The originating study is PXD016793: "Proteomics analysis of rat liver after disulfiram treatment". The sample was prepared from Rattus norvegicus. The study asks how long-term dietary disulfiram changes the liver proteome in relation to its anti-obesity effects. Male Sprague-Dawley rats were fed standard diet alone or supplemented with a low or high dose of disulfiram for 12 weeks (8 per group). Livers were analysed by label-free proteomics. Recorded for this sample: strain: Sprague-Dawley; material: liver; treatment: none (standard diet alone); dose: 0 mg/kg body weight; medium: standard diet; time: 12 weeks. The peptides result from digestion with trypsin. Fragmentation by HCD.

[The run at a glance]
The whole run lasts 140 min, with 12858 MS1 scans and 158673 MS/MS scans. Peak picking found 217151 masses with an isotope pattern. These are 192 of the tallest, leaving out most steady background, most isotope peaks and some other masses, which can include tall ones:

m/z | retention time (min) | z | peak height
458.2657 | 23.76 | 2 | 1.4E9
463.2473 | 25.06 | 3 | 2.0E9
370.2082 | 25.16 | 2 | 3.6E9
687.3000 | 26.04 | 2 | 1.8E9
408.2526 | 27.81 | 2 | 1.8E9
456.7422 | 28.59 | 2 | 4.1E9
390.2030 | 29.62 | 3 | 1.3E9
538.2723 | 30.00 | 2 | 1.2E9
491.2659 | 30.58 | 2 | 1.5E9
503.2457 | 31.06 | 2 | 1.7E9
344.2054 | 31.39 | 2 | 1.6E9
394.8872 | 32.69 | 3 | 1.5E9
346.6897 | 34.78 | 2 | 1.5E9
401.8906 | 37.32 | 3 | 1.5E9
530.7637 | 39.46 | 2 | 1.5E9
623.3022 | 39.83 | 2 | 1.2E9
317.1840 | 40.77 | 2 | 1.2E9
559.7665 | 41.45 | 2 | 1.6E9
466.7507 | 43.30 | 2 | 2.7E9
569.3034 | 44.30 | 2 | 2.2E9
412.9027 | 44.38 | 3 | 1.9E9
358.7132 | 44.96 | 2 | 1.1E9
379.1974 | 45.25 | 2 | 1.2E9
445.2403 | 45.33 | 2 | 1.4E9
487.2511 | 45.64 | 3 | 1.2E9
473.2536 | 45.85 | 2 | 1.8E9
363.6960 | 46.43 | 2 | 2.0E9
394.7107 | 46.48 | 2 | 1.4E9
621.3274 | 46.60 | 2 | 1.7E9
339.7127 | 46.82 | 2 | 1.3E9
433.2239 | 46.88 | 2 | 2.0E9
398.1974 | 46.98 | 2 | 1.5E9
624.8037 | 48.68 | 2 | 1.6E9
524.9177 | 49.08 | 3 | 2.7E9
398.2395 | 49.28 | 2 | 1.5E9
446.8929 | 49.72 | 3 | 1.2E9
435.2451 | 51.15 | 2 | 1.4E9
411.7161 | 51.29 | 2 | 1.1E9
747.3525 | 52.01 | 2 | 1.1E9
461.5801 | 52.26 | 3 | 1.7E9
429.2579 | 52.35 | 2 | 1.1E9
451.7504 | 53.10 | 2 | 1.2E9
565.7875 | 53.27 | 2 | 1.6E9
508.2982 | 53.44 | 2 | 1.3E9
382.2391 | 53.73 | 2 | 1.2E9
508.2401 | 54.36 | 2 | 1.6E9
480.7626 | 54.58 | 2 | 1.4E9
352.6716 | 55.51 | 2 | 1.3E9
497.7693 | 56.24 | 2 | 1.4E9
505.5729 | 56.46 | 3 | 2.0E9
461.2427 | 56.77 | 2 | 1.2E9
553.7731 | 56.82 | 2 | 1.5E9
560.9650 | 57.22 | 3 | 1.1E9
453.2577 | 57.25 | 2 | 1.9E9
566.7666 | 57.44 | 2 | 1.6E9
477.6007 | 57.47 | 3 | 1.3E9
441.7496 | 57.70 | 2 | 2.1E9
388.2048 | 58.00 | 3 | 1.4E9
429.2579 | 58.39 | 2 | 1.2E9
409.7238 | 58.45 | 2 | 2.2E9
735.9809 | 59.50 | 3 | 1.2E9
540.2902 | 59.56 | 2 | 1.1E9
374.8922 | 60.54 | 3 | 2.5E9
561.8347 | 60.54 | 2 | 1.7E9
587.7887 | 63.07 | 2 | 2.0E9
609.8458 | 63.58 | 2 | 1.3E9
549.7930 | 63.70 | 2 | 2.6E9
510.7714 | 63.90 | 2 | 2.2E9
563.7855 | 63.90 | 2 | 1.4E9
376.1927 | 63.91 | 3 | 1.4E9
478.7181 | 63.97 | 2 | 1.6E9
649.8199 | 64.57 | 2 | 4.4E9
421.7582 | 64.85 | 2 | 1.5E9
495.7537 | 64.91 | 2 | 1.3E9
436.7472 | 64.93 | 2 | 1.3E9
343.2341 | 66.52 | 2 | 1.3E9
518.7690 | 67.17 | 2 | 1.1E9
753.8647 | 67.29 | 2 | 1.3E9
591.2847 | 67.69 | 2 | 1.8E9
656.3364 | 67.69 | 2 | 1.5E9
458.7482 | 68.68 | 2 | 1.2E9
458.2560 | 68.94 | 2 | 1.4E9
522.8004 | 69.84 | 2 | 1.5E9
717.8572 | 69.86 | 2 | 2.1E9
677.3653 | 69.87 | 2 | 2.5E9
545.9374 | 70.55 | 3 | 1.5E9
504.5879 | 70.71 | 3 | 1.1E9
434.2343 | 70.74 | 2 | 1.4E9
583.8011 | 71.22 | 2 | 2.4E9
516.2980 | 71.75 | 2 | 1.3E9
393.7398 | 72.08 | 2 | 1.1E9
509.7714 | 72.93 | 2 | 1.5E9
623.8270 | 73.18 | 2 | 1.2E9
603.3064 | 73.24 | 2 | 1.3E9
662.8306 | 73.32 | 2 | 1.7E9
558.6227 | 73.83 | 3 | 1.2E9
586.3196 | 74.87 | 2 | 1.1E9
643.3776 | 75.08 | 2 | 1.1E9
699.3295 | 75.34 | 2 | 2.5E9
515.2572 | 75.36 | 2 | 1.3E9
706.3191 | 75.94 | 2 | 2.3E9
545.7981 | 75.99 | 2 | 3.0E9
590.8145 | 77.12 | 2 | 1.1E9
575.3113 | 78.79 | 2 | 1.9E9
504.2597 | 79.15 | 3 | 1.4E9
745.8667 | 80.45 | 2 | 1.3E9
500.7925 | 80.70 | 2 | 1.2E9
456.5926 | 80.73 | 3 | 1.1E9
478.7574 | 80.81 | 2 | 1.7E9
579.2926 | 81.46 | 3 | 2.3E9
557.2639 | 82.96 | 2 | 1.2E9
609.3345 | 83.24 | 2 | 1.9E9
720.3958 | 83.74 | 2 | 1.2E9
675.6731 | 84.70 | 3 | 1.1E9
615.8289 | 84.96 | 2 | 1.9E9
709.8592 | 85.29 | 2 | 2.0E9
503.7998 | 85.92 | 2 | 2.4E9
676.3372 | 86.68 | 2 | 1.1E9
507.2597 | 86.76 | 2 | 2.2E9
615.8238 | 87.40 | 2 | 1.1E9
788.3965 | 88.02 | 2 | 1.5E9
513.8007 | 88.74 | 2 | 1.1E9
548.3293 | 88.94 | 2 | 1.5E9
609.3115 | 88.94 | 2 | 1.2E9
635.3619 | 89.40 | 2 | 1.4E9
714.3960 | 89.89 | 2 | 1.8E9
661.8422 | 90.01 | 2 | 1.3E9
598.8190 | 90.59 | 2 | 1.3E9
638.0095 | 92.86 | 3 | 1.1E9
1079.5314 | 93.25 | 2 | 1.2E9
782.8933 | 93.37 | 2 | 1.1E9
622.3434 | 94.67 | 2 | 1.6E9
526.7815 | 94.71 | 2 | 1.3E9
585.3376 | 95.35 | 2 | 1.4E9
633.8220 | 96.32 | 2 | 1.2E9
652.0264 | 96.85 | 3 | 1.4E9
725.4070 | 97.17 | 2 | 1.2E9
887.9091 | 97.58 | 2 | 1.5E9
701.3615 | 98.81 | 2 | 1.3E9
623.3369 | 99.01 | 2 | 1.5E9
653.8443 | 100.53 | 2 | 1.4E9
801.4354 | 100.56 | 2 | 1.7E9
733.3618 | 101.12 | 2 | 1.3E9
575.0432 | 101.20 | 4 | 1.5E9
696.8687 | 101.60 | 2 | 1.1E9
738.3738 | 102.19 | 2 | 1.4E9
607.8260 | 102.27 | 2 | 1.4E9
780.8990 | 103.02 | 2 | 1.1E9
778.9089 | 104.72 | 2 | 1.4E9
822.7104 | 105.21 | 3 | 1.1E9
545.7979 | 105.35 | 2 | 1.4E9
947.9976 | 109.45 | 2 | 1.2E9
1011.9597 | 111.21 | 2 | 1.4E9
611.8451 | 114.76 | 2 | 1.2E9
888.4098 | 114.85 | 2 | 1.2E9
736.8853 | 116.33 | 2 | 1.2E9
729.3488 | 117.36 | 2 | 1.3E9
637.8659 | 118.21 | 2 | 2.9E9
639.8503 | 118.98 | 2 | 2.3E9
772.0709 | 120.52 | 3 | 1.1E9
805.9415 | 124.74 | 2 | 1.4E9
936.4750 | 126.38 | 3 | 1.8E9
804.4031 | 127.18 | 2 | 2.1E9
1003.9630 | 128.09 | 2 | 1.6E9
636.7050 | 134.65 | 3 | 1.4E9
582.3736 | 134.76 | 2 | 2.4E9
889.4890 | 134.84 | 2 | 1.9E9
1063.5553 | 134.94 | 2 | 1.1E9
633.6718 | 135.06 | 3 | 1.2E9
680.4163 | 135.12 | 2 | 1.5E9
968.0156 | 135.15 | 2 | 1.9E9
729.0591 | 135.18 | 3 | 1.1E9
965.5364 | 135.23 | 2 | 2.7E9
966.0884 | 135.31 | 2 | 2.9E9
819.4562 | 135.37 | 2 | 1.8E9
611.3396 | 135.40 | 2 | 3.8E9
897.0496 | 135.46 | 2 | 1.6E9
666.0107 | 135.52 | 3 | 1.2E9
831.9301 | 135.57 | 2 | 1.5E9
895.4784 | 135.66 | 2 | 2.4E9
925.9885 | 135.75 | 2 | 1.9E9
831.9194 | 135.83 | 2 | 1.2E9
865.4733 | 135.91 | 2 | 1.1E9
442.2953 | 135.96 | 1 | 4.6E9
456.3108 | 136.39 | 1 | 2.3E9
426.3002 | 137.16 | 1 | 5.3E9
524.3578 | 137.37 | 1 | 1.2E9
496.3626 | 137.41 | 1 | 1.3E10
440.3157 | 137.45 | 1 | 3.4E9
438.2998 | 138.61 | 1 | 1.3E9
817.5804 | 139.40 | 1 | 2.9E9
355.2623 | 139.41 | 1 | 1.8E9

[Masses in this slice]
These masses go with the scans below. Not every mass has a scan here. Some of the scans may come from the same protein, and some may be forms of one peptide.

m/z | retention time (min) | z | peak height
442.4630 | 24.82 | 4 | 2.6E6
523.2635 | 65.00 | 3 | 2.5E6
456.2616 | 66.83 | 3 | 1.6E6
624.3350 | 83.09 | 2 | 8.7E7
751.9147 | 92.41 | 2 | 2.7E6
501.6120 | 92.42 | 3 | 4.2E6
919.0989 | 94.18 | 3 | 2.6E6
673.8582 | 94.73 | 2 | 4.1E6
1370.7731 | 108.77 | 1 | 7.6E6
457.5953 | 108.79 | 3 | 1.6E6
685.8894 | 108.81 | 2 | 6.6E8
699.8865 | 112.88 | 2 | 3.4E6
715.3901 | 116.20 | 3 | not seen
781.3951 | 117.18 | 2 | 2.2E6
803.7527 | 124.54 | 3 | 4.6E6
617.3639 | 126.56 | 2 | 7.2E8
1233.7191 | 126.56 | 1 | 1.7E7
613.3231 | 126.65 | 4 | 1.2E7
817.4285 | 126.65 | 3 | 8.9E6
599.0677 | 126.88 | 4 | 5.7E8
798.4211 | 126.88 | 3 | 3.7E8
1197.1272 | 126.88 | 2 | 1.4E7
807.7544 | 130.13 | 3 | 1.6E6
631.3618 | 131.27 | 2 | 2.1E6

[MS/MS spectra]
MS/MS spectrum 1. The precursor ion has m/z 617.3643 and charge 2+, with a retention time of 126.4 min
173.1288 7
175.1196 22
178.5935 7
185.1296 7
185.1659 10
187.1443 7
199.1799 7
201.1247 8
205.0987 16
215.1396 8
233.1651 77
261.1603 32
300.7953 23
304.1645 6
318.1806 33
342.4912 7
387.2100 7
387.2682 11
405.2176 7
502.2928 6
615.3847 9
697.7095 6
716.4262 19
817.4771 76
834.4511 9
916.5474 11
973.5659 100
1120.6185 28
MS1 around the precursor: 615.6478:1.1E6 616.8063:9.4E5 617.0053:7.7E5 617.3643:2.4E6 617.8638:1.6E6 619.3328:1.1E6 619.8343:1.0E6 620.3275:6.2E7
Sequence: IFGVTTLDIVR
Assignment confidence: 0.99
Protein: Malate dehydrogenase, mitochondrial (Mdh2, P04636)
Identified fragments: 973.5659 y9 | 233.1651 a2 | 817.4771 y7 | 318.1806 b3 | 261.1603 b2 | 1120.6185 y10 | 175.1196 y1 | 716.4262 y6 | 205.0987 int FG | 916.5474 y8 | 387.2682 y3 | 615.3847 y5 | 201.1247 int VT | 215.1396 int TL | 173.1288 int VT-CO | 187.1443 int TL-CO | 502.2928 y4 | 304.1645 int FGV

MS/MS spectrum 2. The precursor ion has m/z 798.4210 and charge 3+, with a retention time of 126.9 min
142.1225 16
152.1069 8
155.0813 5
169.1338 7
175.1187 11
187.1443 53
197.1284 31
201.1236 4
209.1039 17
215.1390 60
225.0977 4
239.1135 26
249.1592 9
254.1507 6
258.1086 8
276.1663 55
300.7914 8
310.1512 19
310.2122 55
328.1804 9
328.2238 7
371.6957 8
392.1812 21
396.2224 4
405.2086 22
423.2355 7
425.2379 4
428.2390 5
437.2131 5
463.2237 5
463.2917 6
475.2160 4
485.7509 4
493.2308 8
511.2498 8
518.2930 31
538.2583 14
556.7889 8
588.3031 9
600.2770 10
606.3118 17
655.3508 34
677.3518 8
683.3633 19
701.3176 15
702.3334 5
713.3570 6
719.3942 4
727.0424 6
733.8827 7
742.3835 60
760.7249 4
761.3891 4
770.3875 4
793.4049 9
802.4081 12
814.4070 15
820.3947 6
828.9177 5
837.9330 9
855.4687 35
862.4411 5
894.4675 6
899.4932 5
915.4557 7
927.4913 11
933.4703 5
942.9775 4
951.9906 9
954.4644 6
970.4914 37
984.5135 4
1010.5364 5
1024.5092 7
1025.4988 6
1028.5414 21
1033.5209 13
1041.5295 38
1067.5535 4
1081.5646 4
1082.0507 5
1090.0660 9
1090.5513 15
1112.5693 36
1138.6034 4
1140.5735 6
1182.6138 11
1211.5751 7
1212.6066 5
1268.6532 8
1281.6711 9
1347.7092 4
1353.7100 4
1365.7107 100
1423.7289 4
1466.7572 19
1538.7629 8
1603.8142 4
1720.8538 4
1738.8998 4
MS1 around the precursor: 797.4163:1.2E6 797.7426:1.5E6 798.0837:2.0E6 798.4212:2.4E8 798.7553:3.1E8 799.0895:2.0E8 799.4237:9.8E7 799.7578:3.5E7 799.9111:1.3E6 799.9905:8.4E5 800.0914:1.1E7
Sequence: LTLYDIAHTPGVAADLSHIETR
Assignment confidence: 0.99
Protein: Malate dehydrogenase, mitochondrial (Mdh2, P04636)
Identified fragments: 1365.7107 y13 | 742.3835 y6 | 215.1390 b2 | 276.1663 y2 | 310.2122 b3-H2O | 187.1443 a2 | 1041.5295 y9 | 970.4914 y8 | 1112.5693 y10 | 855.4687 y7 | 655.3508 y5 | 518.2930 y4 | 197.1284 b2-H2O | 239.1135 int HT | 405.2086 y3 | 392.1812 int LYD | 1028.5414 b9 | 1466.7572 y14 | 310.1512 int AHT | 683.3633 y13++ | 606.3118 b5 | 209.1039 int AH | 1033.5209 y19++ | 802.4081 y15++ | 175.1187 y1 | 927.4913 b8 | 1182.6138 b11 | 793.4049 y15-H2O++ | 588.3031 b5-H2O | 1090.0660 y20++ | 328.1804 y5++ | 951.9906 y18++ | 837.9330 y16++ | 1281.6711 b12 | 493.2308 int TLYD | 1268.6532 y12 | 511.2498 int PGVAAD | 258.1086 int AAD | 556.7889 y10++ | 371.6957 y6++ | 423.2355 int IAHT | 328.2238 b3 | 733.8827 y14++ | 1024.5092 y9-NH3 | 727.0424 y20+++ | 1140.5735 y21++ | 894.4675 y17++ | 254.1507 int PGV | 428.2390 y7++ | 437.2131 int DIAH | 155.0813 int PG | 828.9177 y16-H2O++ | 1010.5364 b9-H2O | 899.4932 a8 | 225.0977 int SH | 485.7509 y8++ | 201.1236 int LS | 1347.7092 y13-H2O | 1603.8142 y15 | 760.7249 y21+++ | 1738.8998 b17 | 719.3942 b6 | 396.2224 int PGVAA | 942.9775 y18-H2O++

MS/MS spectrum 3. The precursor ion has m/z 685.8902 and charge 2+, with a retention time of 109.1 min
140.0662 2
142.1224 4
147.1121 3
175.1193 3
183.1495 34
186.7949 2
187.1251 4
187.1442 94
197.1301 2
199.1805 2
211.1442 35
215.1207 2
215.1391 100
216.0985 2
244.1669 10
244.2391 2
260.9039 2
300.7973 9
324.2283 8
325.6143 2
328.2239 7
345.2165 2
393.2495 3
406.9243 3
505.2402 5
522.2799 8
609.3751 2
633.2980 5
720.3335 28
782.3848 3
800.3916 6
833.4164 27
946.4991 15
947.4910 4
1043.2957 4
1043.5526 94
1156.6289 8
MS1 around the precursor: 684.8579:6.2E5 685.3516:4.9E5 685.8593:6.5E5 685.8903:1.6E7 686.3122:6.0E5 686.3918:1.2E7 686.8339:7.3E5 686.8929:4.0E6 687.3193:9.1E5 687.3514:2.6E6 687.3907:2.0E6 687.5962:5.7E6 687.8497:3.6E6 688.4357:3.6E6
Sequence: TIIPLISQC[+57.0215]TPK
Assignment confidence: 0.99
Protein: Malate dehydrogenase, mitochondrial (Mdh2, P04636)
Identified fragments: 215.1391 b2 | 187.1442 a2 | 1043.5526 y9 | 211.1442 int IP | 183.1495 int IP-CO | 720.3335 y6 | 833.4164 y7 | 946.4991 y8 | 244.1669 y2 | 1156.6289 y10 | 324.2283 int IIP | 522.2799 y9++ | 328.2239 b3 | 505.2402 y4 | 633.2980 y5 | 147.1121 y1 | 345.2165 y3 | 197.1301 b2-H2O | 216.0985 int SQ

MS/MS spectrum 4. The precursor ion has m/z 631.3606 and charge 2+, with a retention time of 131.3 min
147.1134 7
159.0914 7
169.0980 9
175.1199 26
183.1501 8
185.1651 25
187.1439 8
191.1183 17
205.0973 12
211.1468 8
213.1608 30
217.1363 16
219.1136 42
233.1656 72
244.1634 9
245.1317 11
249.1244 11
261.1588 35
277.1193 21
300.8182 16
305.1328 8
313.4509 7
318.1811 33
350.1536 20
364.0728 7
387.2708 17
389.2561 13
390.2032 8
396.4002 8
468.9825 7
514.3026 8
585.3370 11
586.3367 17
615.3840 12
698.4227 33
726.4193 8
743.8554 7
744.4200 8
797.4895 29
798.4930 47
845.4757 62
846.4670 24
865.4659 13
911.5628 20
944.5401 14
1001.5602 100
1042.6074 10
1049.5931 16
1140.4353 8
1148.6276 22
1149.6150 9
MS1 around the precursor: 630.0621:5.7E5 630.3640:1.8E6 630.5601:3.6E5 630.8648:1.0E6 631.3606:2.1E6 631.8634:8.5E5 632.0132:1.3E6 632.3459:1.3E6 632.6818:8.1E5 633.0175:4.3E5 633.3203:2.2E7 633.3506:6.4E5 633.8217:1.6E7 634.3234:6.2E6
Relative to scan 1, the neutral mass is about 27.99 Da heavier. Recurring here: scan 1's b2, b3, y1, y3 and y5. Shifted by that mass: that scan's y6 to 744.4200, y7 to 845.4757, y8 to 944.5401, y9 to 1001.5602, y10 to 1148.6276.
Sequence: IFGVTT[+27.9949]LDIVR
Assignment confidence: 0.85
Protein: Malate dehydrogenase, mitochondrial (Mdh2, P04636)
Identified fragments: 1001.5602 y9 | 233.1656 a2 | 845.4757 y7 | 261.1588 b2 | 318.1811 b3 | 213.1608 int IV | 175.1199 y1 | 185.1651 int IV-CO | 1148.6276 y10 | 387.2708 y3 | 944.5401 y8 | 615.3840 y5 | 205.0973 int FG | 744.4200 y6 | 726.4193 y6-H2O

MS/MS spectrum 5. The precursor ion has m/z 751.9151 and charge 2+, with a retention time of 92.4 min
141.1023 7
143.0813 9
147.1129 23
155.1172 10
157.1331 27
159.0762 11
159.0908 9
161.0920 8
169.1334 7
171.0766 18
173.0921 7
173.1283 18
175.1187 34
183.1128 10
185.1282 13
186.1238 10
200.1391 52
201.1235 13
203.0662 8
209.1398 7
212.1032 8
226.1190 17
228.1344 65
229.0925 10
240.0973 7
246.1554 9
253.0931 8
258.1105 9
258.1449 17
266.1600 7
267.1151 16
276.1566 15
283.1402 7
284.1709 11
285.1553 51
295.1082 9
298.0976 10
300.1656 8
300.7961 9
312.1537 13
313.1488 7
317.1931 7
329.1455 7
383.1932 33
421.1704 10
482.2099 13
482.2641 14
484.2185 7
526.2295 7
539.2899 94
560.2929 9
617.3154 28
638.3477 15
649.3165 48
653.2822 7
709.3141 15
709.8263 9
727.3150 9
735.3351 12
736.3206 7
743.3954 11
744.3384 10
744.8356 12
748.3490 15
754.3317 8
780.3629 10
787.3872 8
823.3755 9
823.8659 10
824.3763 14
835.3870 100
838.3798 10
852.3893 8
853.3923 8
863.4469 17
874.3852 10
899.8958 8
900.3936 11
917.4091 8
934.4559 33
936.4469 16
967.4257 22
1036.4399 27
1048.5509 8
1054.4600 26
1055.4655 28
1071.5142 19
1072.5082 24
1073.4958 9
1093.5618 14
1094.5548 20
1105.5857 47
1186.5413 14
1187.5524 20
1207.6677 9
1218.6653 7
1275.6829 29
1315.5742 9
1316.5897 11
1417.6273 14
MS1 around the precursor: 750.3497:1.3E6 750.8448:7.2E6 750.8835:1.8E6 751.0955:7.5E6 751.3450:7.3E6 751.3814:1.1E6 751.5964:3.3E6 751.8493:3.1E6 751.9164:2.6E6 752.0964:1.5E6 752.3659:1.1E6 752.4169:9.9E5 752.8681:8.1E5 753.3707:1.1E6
Sequence: NLGIGK[+57.0215]ITPFEEK
Assignment confidence: 0.90
Protein: Malate dehydrogenase, mitochondrial (Mdh2, P04636)
Identified fragments: 228.1344 b2 | 200.1391 a2 | 285.1553 b3 | 649.3165 y5 | 1105.5857 y9 | 1275.6829 y11 | 147.1129 y1 | 863.4469 y7 | 258.1449 y2-H2O | 638.3477 y11++ | 276.1566 y2 | 743.3954 precursor-NH3++ | 1048.5509 y8 | 1218.6653 y10

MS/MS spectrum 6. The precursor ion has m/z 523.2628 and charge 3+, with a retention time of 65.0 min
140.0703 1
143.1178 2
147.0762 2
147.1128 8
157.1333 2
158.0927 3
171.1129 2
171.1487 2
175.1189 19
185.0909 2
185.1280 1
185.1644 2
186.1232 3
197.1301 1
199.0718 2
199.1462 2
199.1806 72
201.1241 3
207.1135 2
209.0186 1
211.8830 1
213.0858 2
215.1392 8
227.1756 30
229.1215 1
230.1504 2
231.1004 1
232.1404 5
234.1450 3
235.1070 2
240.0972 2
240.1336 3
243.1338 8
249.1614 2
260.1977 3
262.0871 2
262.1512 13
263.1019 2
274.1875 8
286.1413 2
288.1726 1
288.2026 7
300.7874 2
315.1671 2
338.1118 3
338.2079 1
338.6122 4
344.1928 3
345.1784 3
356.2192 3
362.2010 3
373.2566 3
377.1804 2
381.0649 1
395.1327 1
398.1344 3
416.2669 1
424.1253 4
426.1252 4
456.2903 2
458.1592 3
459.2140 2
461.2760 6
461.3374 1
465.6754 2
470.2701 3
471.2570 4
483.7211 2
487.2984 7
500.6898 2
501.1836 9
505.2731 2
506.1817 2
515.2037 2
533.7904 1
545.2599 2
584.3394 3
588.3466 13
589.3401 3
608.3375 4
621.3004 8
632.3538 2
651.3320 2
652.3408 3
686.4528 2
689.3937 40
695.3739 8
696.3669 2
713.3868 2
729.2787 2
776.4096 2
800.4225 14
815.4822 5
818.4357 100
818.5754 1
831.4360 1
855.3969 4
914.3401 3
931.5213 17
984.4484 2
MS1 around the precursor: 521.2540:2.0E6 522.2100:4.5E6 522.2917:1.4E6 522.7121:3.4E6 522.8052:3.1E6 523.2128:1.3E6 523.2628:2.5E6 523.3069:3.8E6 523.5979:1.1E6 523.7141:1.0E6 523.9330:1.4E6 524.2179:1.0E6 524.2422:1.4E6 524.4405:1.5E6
Sequence: GKEGVIEC[+57.0215]SFVQSK
Assignment confidence: 0.90
Protein: Malate dehydrogenase, mitochondrial (Mdh2, P04636)
Identified fragments: 147.1128 y1 | 695.3739 y6 | 461.2760 y4 | 471.2570 b5 | 855.3969 y7 | 608.3375 y5 | 344.1928 y3-H2O | 186.1232 b2 | 362.2010 y3 | 584.3394 b6 | 234.1450 y2 | 345.1784 y3-NH3 | 713.3868 b7 | 545.2599 b10-H2O++ | 315.1671 b3 | 696.3669 b7-NH3 | 984.4484 y8 | 483.7211 y8-H2O++

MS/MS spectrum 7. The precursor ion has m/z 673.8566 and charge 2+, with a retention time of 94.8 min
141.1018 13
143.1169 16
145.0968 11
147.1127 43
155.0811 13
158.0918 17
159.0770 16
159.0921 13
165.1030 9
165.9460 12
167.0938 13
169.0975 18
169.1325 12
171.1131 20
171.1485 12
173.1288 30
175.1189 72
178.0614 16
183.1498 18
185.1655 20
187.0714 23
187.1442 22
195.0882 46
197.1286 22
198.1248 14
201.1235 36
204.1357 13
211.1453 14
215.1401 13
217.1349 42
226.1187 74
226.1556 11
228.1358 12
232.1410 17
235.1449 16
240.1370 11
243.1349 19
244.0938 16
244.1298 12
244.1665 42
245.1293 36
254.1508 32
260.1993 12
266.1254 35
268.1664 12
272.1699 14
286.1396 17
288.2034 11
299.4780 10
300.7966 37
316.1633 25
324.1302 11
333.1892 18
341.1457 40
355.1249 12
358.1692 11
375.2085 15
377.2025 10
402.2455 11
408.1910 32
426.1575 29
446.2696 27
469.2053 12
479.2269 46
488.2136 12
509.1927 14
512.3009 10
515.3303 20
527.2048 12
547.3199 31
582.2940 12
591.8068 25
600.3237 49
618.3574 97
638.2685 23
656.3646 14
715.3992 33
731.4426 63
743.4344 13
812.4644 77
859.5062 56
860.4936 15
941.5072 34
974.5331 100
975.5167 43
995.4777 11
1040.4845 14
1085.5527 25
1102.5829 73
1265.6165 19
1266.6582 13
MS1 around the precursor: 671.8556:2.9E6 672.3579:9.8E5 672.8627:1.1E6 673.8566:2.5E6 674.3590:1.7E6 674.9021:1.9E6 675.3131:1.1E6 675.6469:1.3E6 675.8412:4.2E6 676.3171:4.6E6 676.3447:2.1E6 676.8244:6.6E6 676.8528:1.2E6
Sequence: FPQDQLATLTGR
Assignment confidence: 0.99
Protein: Malate dehydrogenase, mitochondrial (Mdh2, P04636)
Identified fragments: 974.5331 y9 | 618.3574 y6 | 1102.5829 y10 | 175.1189 y1 | 731.4426 y7 | 859.5062 y8 | 600.3237 y11++ | 217.1349 a2 | 341.1457 int PQD | 245.1293 b2 | 547.3199 y5 | 446.2696 y4 | 1085.5527 y10-NH3 | 316.1633 y3-NH3 | 591.8068 y11-NH3++ | 333.1892 y3 | 232.1410 y2 | 158.0918 y1-NH3 | 488.2136 b4 | 469.2053 int PQDQ

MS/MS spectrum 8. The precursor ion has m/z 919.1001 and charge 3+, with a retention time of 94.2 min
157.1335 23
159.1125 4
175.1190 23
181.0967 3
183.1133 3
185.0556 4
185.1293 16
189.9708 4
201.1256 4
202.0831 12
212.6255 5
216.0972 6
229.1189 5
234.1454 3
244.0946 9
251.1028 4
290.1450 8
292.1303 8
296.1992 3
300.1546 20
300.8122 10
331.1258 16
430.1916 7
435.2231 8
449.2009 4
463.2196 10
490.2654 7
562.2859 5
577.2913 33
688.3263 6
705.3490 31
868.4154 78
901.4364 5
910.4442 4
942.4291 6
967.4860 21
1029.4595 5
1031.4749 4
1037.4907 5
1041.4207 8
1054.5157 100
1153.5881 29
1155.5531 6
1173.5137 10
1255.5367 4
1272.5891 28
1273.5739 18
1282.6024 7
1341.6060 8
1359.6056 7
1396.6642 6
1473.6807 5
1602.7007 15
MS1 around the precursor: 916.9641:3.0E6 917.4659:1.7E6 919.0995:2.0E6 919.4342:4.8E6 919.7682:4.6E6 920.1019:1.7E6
Sequence: ALDYVQDHSSGVSNEVSVYQSSIDR
Assignment confidence: 0.99
Protein: Sorbin and SH3 domain containing 2 (Sorbs2, A0ABK0LBD9)
Identified fragments: 1054.5157 y9 | 868.4154 y7 | 577.2913 y5 | 705.3490 y6 | 1153.5881 y10 | 1272.5891 b12 | 175.1190 y1 | 157.1335 a2 | 967.4860 y8 | 300.1546 b3 | 331.1258 int SNE | 185.1293 b2 | 1602.7007 b15 | 202.0831 int SN | 463.2196 b4 | 1173.5137 b11 | 244.0946 int QD | 1341.6060 b13-H2O | 435.2231 a4 | 290.1450 y2 | 292.1303 int YQ | 430.1916 int VSNE | 490.2654 y4 | 1359.6056 b13 | 216.0972 int QS | 942.4291 b8 | 688.3263 y6-NH3 | 1396.6642 y12 | 562.2859 b5 | 1037.4907 y9-NH3 | 1029.4595 b9 | 229.1189 int LD | 1473.6807 b14 | 1255.5367 b12-NH3

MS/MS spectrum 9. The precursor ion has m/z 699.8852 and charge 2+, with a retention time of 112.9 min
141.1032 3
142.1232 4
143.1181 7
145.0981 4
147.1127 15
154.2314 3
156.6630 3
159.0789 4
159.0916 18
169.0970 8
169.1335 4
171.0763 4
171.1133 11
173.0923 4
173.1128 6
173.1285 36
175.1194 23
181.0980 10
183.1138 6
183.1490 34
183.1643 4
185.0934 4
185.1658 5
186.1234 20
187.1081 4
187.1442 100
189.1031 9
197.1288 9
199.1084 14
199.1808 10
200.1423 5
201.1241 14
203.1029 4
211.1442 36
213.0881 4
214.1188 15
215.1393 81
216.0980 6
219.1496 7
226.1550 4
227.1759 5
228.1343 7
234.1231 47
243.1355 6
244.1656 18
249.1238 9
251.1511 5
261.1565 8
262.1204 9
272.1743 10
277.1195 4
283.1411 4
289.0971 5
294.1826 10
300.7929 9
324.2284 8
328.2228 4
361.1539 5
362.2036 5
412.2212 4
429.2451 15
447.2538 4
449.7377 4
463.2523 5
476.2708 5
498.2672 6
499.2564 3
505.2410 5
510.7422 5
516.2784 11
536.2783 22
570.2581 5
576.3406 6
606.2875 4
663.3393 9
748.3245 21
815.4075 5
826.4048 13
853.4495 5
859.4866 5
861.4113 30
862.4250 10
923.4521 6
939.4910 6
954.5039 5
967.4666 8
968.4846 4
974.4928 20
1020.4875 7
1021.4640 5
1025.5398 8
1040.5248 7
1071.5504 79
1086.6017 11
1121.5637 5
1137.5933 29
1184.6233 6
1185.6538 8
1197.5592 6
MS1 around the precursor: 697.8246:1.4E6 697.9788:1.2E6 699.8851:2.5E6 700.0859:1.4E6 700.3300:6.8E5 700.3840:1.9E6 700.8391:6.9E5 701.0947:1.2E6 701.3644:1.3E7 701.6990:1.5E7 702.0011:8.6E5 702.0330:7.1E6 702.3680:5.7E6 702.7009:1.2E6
Against scan 3, the neutral mass is about 27.99 Da heavier. Recurring here: that scan's b2, b3, y1, y2 and y4. Shifted by that mass, divided by the ion's charge: scan 3's y6 to 748.3245, y7 to 861.4113, y8 to 974.4928, y9 to 1071.5504, y9++ to 536.2783.
Sequence: TIIPLIS[+27.9949]QC[+57.0215]TPK
Assignment confidence: 0.85
Protein: Malate dehydrogenase, mitochondrial (Mdh2, P04636)
Identified fragments: 187.1442 a2 | 215.1393 b2 | 1071.5504 y9 | 861.4113 y7 | 1137.5933 b10-H2O | 536.2783 y9++ | 748.3245 y6 | 974.4928 y8 | 244.1656 y2 | 147.1127 y1 | 197.1288 b2-H2O | 324.2284 int IIP | 1184.6233 y10 | 505.2410 y4 | 328.2228 b3 | 226.1550 y2-H2O

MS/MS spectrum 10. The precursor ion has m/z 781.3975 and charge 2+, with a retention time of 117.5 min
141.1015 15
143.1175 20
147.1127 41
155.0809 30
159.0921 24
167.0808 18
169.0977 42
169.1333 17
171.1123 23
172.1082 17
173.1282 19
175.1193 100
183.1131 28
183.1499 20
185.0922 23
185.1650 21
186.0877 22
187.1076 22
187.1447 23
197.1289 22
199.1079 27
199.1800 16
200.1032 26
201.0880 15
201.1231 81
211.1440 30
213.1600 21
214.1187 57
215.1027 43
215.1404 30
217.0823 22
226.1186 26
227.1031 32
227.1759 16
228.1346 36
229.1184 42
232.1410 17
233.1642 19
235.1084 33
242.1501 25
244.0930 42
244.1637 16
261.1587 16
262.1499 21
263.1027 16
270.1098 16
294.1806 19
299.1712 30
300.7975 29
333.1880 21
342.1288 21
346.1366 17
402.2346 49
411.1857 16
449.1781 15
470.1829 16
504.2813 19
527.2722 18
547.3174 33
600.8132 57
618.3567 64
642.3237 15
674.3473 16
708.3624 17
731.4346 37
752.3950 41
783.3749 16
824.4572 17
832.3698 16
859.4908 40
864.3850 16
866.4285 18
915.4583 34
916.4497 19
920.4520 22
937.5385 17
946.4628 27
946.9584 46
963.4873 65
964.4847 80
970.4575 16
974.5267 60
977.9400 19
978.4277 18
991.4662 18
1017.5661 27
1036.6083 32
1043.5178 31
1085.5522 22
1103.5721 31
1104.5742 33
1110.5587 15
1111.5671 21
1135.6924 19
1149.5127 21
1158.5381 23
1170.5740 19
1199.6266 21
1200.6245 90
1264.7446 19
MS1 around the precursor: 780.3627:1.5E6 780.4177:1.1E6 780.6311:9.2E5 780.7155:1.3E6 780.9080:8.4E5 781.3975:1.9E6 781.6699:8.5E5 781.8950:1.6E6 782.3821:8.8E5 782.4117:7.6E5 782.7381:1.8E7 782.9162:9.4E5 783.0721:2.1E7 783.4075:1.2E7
Against scan 7, this peptide measures about 215.08 Da heavier. Recurring here: that scan's y1, y2, y3, y5, y6, y7, y8 and y9.
Sequence: VDFPQ[+0.9840]DQLATLTGR
Assignment confidence: 0.99
Protein: Malate dehydrogenase, mitochondrial (Mdh2, P04636)
Identified fragments: 175.1193 y1 | 1200.6245 y11 | 618.3567 y6 | 974.5267 y9 | 600.8132 y11++ | 215.1027 b2 | 859.4908 y8 | 731.4346 y7 | 1104.5742 y10 iso1 | 547.3174 y5 | 1103.5721 y10 | 1085.5522 y10-H2O | 187.1076 a2 | 333.1880 y3 | 342.1288 int PQ[+0.9840]D | 232.1410 y2 | 674.3473 y12++

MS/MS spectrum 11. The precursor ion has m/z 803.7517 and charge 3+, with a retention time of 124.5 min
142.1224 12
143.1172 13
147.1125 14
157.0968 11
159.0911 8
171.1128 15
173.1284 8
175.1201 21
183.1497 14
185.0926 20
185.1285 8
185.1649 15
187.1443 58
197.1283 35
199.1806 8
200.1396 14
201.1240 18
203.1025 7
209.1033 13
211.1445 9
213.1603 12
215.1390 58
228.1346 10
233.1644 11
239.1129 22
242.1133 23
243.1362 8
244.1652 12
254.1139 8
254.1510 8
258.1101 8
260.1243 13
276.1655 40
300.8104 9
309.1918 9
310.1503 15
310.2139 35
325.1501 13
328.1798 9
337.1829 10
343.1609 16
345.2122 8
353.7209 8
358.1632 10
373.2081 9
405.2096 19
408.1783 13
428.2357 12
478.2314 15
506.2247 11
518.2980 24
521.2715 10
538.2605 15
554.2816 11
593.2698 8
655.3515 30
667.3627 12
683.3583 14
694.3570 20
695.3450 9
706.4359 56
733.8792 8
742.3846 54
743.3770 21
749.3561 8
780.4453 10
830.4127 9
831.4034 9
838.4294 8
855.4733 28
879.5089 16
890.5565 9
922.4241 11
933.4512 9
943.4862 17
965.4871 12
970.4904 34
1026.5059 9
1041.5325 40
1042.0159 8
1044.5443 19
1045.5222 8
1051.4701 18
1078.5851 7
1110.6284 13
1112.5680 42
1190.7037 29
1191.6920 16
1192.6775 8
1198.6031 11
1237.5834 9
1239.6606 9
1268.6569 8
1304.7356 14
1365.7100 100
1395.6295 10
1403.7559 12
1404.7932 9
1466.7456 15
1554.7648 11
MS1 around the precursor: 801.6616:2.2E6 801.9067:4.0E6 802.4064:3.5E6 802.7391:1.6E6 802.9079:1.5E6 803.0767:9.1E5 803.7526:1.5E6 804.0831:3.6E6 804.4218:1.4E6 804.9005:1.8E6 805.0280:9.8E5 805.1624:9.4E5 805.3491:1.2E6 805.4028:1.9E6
Relative to scan 2, this peptide measures about 15.99 Da heavier. Recurring here: that scan's y8, y9, y10, y12, y13, y13++, y14 and y14++. Moved by the same mass: scan 2's b8 to 943.4862, b9 to 1044.5443, b11 to 1198.6031.
Sequence: LTLYDIAH[+15.9949]TPGVAADLSHIETR
Assignment confidence: 0.70
Protein: Malate dehydrogenase, mitochondrial (Mdh2, P04636), if the peptide is right
Identified fragments: 1365.7100 y13 | 215.1390 b2 | 187.1443 a2 | 742.3846 y6 | 1112.5680 y10 | 1041.5325 y9 | 276.1655 y2 | 310.2139 b3-H2O | 197.1283 b2-H2O | 970.4904 y8 | 655.3515 y5 | 855.4733 y7 | 518.2980 y4 | 175.1201 y1 | 1044.5443 b9 | 405.2096 y3 | 201.1240 int LS | 943.4862 b8 | 1466.7456 y14 | 171.1128 int VA | 683.3583 y13++ | 143.1172 int VA-CO | 428.2357 y7++ | 157.0968 int GV | 1554.7648 b15 | 1198.6031 b11 | 228.1346 int GVA | 521.2715 y9++ | 328.1798 y5++ | 258.1101 int AAD | 733.8792 y14++ | 1268.6569 y12 | 185.1285 int IA | 254.1510 int PGV | 838.4294 y7-NH3 | 173.1284 int LS-CO

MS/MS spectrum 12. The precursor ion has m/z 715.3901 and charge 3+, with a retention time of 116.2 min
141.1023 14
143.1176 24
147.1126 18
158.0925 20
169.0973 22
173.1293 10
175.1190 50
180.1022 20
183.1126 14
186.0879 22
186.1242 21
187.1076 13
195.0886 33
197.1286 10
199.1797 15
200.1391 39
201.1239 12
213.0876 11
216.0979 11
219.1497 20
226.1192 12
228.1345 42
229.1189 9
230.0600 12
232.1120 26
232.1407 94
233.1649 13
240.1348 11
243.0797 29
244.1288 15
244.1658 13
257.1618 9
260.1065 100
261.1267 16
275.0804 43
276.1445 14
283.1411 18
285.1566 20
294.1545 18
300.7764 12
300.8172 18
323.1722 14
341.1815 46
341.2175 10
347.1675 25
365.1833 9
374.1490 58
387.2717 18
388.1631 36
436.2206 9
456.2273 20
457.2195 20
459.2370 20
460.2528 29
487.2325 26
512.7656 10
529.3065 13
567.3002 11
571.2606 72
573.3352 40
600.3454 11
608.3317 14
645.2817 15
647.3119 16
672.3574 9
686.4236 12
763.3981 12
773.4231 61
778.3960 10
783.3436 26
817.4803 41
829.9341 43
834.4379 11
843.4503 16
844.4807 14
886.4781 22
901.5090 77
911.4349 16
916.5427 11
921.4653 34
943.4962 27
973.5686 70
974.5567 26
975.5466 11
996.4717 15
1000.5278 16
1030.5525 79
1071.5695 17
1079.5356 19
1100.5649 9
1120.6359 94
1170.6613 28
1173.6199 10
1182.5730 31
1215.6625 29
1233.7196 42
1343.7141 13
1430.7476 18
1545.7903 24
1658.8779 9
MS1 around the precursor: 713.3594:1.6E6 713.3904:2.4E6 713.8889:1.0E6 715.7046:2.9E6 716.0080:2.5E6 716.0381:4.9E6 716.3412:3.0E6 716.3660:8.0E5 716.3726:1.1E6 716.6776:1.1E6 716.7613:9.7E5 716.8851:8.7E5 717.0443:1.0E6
Relative to scan 1, the neutral mass is about 910.43 Da heavier. Recurring here: scan 1's y1, y3, y7, y8, y9 and y10.
Sequence: HGVYNPN[+0.9840]KIFGVTTLDIVR
Assignment confidence: 0.95
Protein: Malate dehydrogenase, mitochondrial (Mdh2, P04636)
Identified fragments: 1120.6359 y10 | 571.2606 b5 | 973.5686 y9 | 175.1190 y1 | 341.1815 int PN[+0.9840]K | 1233.7196 y11 | 817.4803 y7 | 195.0886 b2 | 783.3436 b7 | 456.2273 b8++ | 457.2195 b4 | 158.0925 y1-NH3 | 294.1545 b3 | 387.2717 y3 | 911.4349 b8 | 844.4807 y15++ | 276.1445 b3-H2O | 916.5427 y8 | 975.5466 y17++ | 512.7656 b9++ | 257.1618 y2-NH3

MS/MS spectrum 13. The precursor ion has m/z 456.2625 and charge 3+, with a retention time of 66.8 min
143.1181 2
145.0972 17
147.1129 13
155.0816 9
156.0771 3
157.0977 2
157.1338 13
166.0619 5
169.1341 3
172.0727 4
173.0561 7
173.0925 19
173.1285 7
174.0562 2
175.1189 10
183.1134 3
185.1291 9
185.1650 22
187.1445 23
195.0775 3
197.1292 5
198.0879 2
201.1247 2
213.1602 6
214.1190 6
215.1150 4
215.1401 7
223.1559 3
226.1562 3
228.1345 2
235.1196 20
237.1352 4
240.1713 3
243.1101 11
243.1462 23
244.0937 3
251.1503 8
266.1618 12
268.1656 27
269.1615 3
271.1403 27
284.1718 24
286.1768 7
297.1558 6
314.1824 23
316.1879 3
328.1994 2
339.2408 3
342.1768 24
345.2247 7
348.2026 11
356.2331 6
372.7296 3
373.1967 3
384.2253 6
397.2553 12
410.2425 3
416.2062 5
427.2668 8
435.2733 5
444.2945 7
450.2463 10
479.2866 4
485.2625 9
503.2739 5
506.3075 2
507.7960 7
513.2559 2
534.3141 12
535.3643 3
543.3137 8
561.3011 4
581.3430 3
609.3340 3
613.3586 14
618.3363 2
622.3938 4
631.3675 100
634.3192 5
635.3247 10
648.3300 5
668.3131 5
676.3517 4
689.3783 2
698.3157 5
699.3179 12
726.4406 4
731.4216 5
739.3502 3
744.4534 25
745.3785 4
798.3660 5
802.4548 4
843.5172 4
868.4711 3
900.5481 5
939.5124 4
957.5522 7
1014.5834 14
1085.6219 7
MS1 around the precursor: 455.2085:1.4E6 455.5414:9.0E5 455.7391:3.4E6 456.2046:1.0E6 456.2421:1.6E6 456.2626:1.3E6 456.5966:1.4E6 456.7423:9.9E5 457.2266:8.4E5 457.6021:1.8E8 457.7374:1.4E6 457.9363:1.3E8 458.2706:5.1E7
Sequence: KPLPVSPSTDGLR
Assignment confidence: 0.90
Protein: Sorbin and SH3 domain containing 2 (Sorbs2, A0ABK0LBD9)
Identified fragments: 175.1189 y1 | 345.2247 y3 | 503.2739 b10-NH3++ | 648.3300 y6 | 745.3785 y7 | 622.3938 b6 | 561.3011 y5 | 535.3643 b5 | 373.1967 y7++ | 339.2408 b3 | 226.1562 b2 | 328.1994 y3-NH3

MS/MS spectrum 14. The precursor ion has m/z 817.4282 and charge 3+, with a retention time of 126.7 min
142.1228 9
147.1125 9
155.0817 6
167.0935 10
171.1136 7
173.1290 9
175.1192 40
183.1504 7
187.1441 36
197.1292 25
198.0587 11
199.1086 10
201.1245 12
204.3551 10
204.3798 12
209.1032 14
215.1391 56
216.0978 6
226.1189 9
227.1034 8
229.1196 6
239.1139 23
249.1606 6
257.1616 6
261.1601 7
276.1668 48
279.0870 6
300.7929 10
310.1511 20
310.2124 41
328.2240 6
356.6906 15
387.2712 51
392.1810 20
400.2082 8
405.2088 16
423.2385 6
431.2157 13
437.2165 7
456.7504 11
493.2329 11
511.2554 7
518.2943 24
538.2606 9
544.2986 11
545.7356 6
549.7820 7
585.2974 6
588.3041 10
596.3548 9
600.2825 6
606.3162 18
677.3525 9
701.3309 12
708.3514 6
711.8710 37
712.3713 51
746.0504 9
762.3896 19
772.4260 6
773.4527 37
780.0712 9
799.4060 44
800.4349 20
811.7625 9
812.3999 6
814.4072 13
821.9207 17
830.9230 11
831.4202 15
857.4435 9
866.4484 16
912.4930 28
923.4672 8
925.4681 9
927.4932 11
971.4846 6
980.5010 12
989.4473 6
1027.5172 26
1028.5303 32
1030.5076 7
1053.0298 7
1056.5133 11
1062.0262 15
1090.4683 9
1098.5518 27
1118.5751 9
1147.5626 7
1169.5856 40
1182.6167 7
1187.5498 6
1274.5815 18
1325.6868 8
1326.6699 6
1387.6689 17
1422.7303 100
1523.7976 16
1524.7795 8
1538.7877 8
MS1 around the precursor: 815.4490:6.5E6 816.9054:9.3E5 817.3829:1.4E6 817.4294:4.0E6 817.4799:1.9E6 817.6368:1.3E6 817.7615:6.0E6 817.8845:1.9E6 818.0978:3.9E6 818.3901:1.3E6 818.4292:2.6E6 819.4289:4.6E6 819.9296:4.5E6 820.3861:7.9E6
Compared with scan 2, the neutral mass is about 57.02 Da heavier. Recurring here: that scan's b5, b8, b9, b11, y1, y2, y3 and y4. Shifted by that mass, divided by the ion's charge: scan 2's y5 to 712.3713, y5++ to 356.6906, y6 to 799.4060, y6++ to 400.2082, y7 to 912.4930.
Sequence: LTLYDIAHTPGVAADLSH[+57.0215]IETR
Assignment confidence: 0.90
Protein: Malate dehydrogenase, mitochondrial (Mdh2, P04636)
Identified fragments: 1422.7303 y13 | 215.1391 b2 | 712.3713 y5 | 276.1668 y2 | 799.4060 y6 | 310.2124 b3-H2O | 175.1192 y1 | 1169.5856 y10 | 711.8710 y13++ | 187.1441 a2 | 1028.5303 b9 | 912.4930 y7 | 1098.5518 y9 | 1027.5172 y8 | 197.1292 b2-H2O | 518.2943 y4 | 239.1139 int HT | 310.1511 int AHT | 392.1810 int LYD | 762.3896 y14++ | 606.3162 b5 | 821.9207 y15-H2O++ | 405.2088 y3 | 1523.7976 y14 | 866.4484 y16++ | 831.4202 y15++ iso1 | 356.6906 y5++ | 1062.0262 y19++ | 209.1032 int AH | 980.5010 y18++ | 201.1245 int LS | 927.4932 b8 | 493.2329 int TLYD | 456.7504 y7++ | 830.9230 y15++ | 588.3041 b5-H2O | 199.1086 int TP | 173.1290 int LS-CO | 857.4435 y16-H2O++ | 811.7625 precursor-NH3+++ | 1118.5751 y20++ | 746.0504 y20+++ | 538.2606 int H[+57.0215]IET | 1325.6868 y12 | 400.2082 y6++ | 1538.7877 b15 | 171.1136 int VA | 1053.0298 y19-H2O++ | 549.7820 y9++ | 511.2554 int PGVAAD | 437.2165 int H[+57.0215]IE | 1182.6167 b11 | 585.2974 y10++ | 971.4846 y18-H2O++ | 423.2385 int IAHT | 328.2240 b3 | 772.4260 b7-H2O | 229.1196 int DI | 708.3514 y19+++ | 155.0817 int PG

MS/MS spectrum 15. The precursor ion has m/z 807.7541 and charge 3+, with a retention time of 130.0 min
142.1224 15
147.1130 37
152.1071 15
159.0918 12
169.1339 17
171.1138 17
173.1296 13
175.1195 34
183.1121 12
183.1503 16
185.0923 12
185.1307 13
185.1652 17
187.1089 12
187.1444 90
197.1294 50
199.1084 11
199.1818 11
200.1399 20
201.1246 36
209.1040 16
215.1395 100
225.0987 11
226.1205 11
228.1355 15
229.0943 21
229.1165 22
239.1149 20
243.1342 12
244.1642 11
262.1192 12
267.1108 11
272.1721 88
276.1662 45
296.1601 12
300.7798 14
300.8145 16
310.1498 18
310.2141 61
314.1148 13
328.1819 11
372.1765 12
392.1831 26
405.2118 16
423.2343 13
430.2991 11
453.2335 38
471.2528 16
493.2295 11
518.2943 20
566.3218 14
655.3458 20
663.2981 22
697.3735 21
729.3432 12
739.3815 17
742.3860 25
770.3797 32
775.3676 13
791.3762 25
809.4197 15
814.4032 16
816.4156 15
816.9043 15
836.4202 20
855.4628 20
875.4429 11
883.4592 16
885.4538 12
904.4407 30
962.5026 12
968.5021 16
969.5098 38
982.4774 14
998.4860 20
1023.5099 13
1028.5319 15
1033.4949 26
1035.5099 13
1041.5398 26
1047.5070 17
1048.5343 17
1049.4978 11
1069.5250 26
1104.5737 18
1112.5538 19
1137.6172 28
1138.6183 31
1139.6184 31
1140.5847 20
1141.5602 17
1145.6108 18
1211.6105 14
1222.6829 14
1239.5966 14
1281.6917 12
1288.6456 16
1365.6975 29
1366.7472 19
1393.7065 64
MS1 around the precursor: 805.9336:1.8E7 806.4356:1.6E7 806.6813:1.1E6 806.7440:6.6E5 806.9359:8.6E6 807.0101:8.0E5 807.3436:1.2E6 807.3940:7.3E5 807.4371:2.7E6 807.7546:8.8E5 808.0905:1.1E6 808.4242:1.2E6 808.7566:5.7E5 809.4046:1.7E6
Relative to scan 2, the neutral mass is about 28.00 Da heavier. Shared peaks include that scan's b9, b12, y1, y2, y3, y4, y5 and y5++. Shifted by that mass: scan 2's y6 to 770.3797, y7 to 883.4592, y8 to 998.4860, y9 to 1069.5250, y10 to 1140.5847.
Sequence: LTLYDIAHTPGVAADLS[+27.9949]HIETR
Assignment confidence: 0.85
Protein: Malate dehydrogenase, mitochondrial (Mdh2, P04636)
Identified fragments: 215.1395 b2 | 187.1444 a2 | 1393.7065 y13 | 310.2141 b3-H2O | 197.1294 b2-H2O | 276.1662 y2 | 175.1195 y1 | 770.3797 y6 | 1069.5250 y9 | 392.1831 int LYD | 1140.5847 y10 | 655.3458 y5 | 998.4860 y8 | 518.2943 y4 | 310.1498 int AHT | 739.3815 y14-NH3++ | 1047.5070 y19++ | 883.4592 y7 | 405.2118 y3 | 816.4156 y15++ | 228.1355 int GVA | 1028.5319 b9 | 423.2343 int IAHT | 1281.6917 b12 | 328.1819 y5++ | 493.2295 int TLYD

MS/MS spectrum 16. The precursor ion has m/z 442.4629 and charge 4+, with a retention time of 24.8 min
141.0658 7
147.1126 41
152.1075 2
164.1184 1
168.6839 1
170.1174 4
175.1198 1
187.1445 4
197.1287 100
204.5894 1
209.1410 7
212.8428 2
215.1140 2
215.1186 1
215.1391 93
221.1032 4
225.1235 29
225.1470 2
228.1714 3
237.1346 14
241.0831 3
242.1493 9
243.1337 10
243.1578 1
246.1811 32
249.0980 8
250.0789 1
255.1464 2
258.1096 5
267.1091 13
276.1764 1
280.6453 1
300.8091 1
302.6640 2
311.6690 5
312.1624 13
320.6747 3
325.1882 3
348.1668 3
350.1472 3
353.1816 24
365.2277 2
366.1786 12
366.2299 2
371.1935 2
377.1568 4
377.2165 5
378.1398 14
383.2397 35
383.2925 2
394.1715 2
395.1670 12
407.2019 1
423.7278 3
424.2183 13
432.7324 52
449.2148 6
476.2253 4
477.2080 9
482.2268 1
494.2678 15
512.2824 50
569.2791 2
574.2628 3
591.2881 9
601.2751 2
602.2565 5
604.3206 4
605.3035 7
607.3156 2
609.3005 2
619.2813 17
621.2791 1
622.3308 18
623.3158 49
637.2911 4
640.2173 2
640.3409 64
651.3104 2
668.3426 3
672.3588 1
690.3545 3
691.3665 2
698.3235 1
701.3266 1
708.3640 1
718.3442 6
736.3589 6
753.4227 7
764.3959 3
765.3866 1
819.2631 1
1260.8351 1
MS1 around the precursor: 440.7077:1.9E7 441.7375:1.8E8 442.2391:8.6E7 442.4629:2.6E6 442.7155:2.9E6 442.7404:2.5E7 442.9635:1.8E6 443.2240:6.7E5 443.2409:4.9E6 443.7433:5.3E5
Sequence: unidentified
Several fragments fit a peptide of similar m/z: EIQEHVK [z=2] - 147.1126 y1 | 243.1337 b2 | 246.1811 y2 | 371.1935 b3 | 383.2397 y3 | 512.2824 y4 | 637.2911 b5 | 640.3409 y5 | 736.3589 b6 | 753.4227 y6

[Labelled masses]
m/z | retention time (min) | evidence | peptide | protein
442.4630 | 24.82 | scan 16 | not assigned | -
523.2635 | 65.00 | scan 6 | GKEGVIEC[+57.0215]SFVQSK | Mdh2
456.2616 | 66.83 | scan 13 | KPLPVSPSTDGLR | Sorbs2
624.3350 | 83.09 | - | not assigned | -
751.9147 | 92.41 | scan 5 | NLGIGK[+57.0215]ITPFEEK | Mdh2
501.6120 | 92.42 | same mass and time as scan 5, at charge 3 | NLGIGK[+57.0215]ITPFEEK | Mdh2
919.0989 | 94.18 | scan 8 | ALDYVQDHSSGVSNEVSVYQSSIDR | Sorbs2
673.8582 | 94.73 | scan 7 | FPQDQLATLTGR | Mdh2
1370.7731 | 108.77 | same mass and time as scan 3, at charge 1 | TIIPLISQC[+57.0215]TPK | Mdh2
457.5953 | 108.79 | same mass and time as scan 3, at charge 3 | TIIPLISQC[+57.0215]TPK | Mdh2
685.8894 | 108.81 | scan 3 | TIIPLISQC[+57.0215]TPK | Mdh2
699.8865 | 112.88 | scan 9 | TIIPLIS[+27.9949]QC[+57.0215]TPK | Mdh2
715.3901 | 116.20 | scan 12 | HGVYNPN[+0.9840]KIFGVTTLDIVR | Mdh2
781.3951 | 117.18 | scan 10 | VDFPQ[+0.9840]DQLATLTGR | Mdh2
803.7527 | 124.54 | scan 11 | LTLYDIAH[+15.9949]TPGVAADLSHIETR (uncertain) | Mdh2, if the peptide is right
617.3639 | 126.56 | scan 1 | IFGVTTLDIVR | Mdh2
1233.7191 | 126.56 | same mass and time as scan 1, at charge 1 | IFGVTTLDIVR | Mdh2
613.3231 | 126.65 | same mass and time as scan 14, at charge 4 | LTLYDIAHTPGVAADLSH[+57.0215]IETR | Mdh2
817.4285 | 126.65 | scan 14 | LTLYDIAHTPGVAADLSH[+57.0215]IETR | Mdh2
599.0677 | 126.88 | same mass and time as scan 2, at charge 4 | LTLYDIAHTPGVAADLSHIETR | Mdh2
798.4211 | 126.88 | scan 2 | LTLYDIAHTPGVAADLSHIETR | Mdh2
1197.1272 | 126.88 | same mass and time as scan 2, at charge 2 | LTLYDIAHTPGVAADLSHIETR | Mdh2
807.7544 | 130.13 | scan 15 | LTLYDIAHTPGVAADLS[+27.9949]HIETR | Mdh2
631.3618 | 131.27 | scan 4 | IFGVTT[+27.9949]LDIVR | Mdh2

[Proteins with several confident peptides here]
- Scans 1, 2, 3, 4, 5, 6, 7, 9, 10, 12, 14 and 15: 8 peptides of Malate dehydrogenase, mitochondrial (Mdh2, P04636). These scans cover residues 53-74, 158-176, 204-229, 268-281 and 302-314 of its 338 residues. Scan 11 may belong here too.
- Scans 8 and 13: 2 peptides of Sorbin and SH3 domain containing 2 (Sorbs2, A0ABK0LBD9). These scans cover residues 340-352 and 409-433 of its 1295 residues.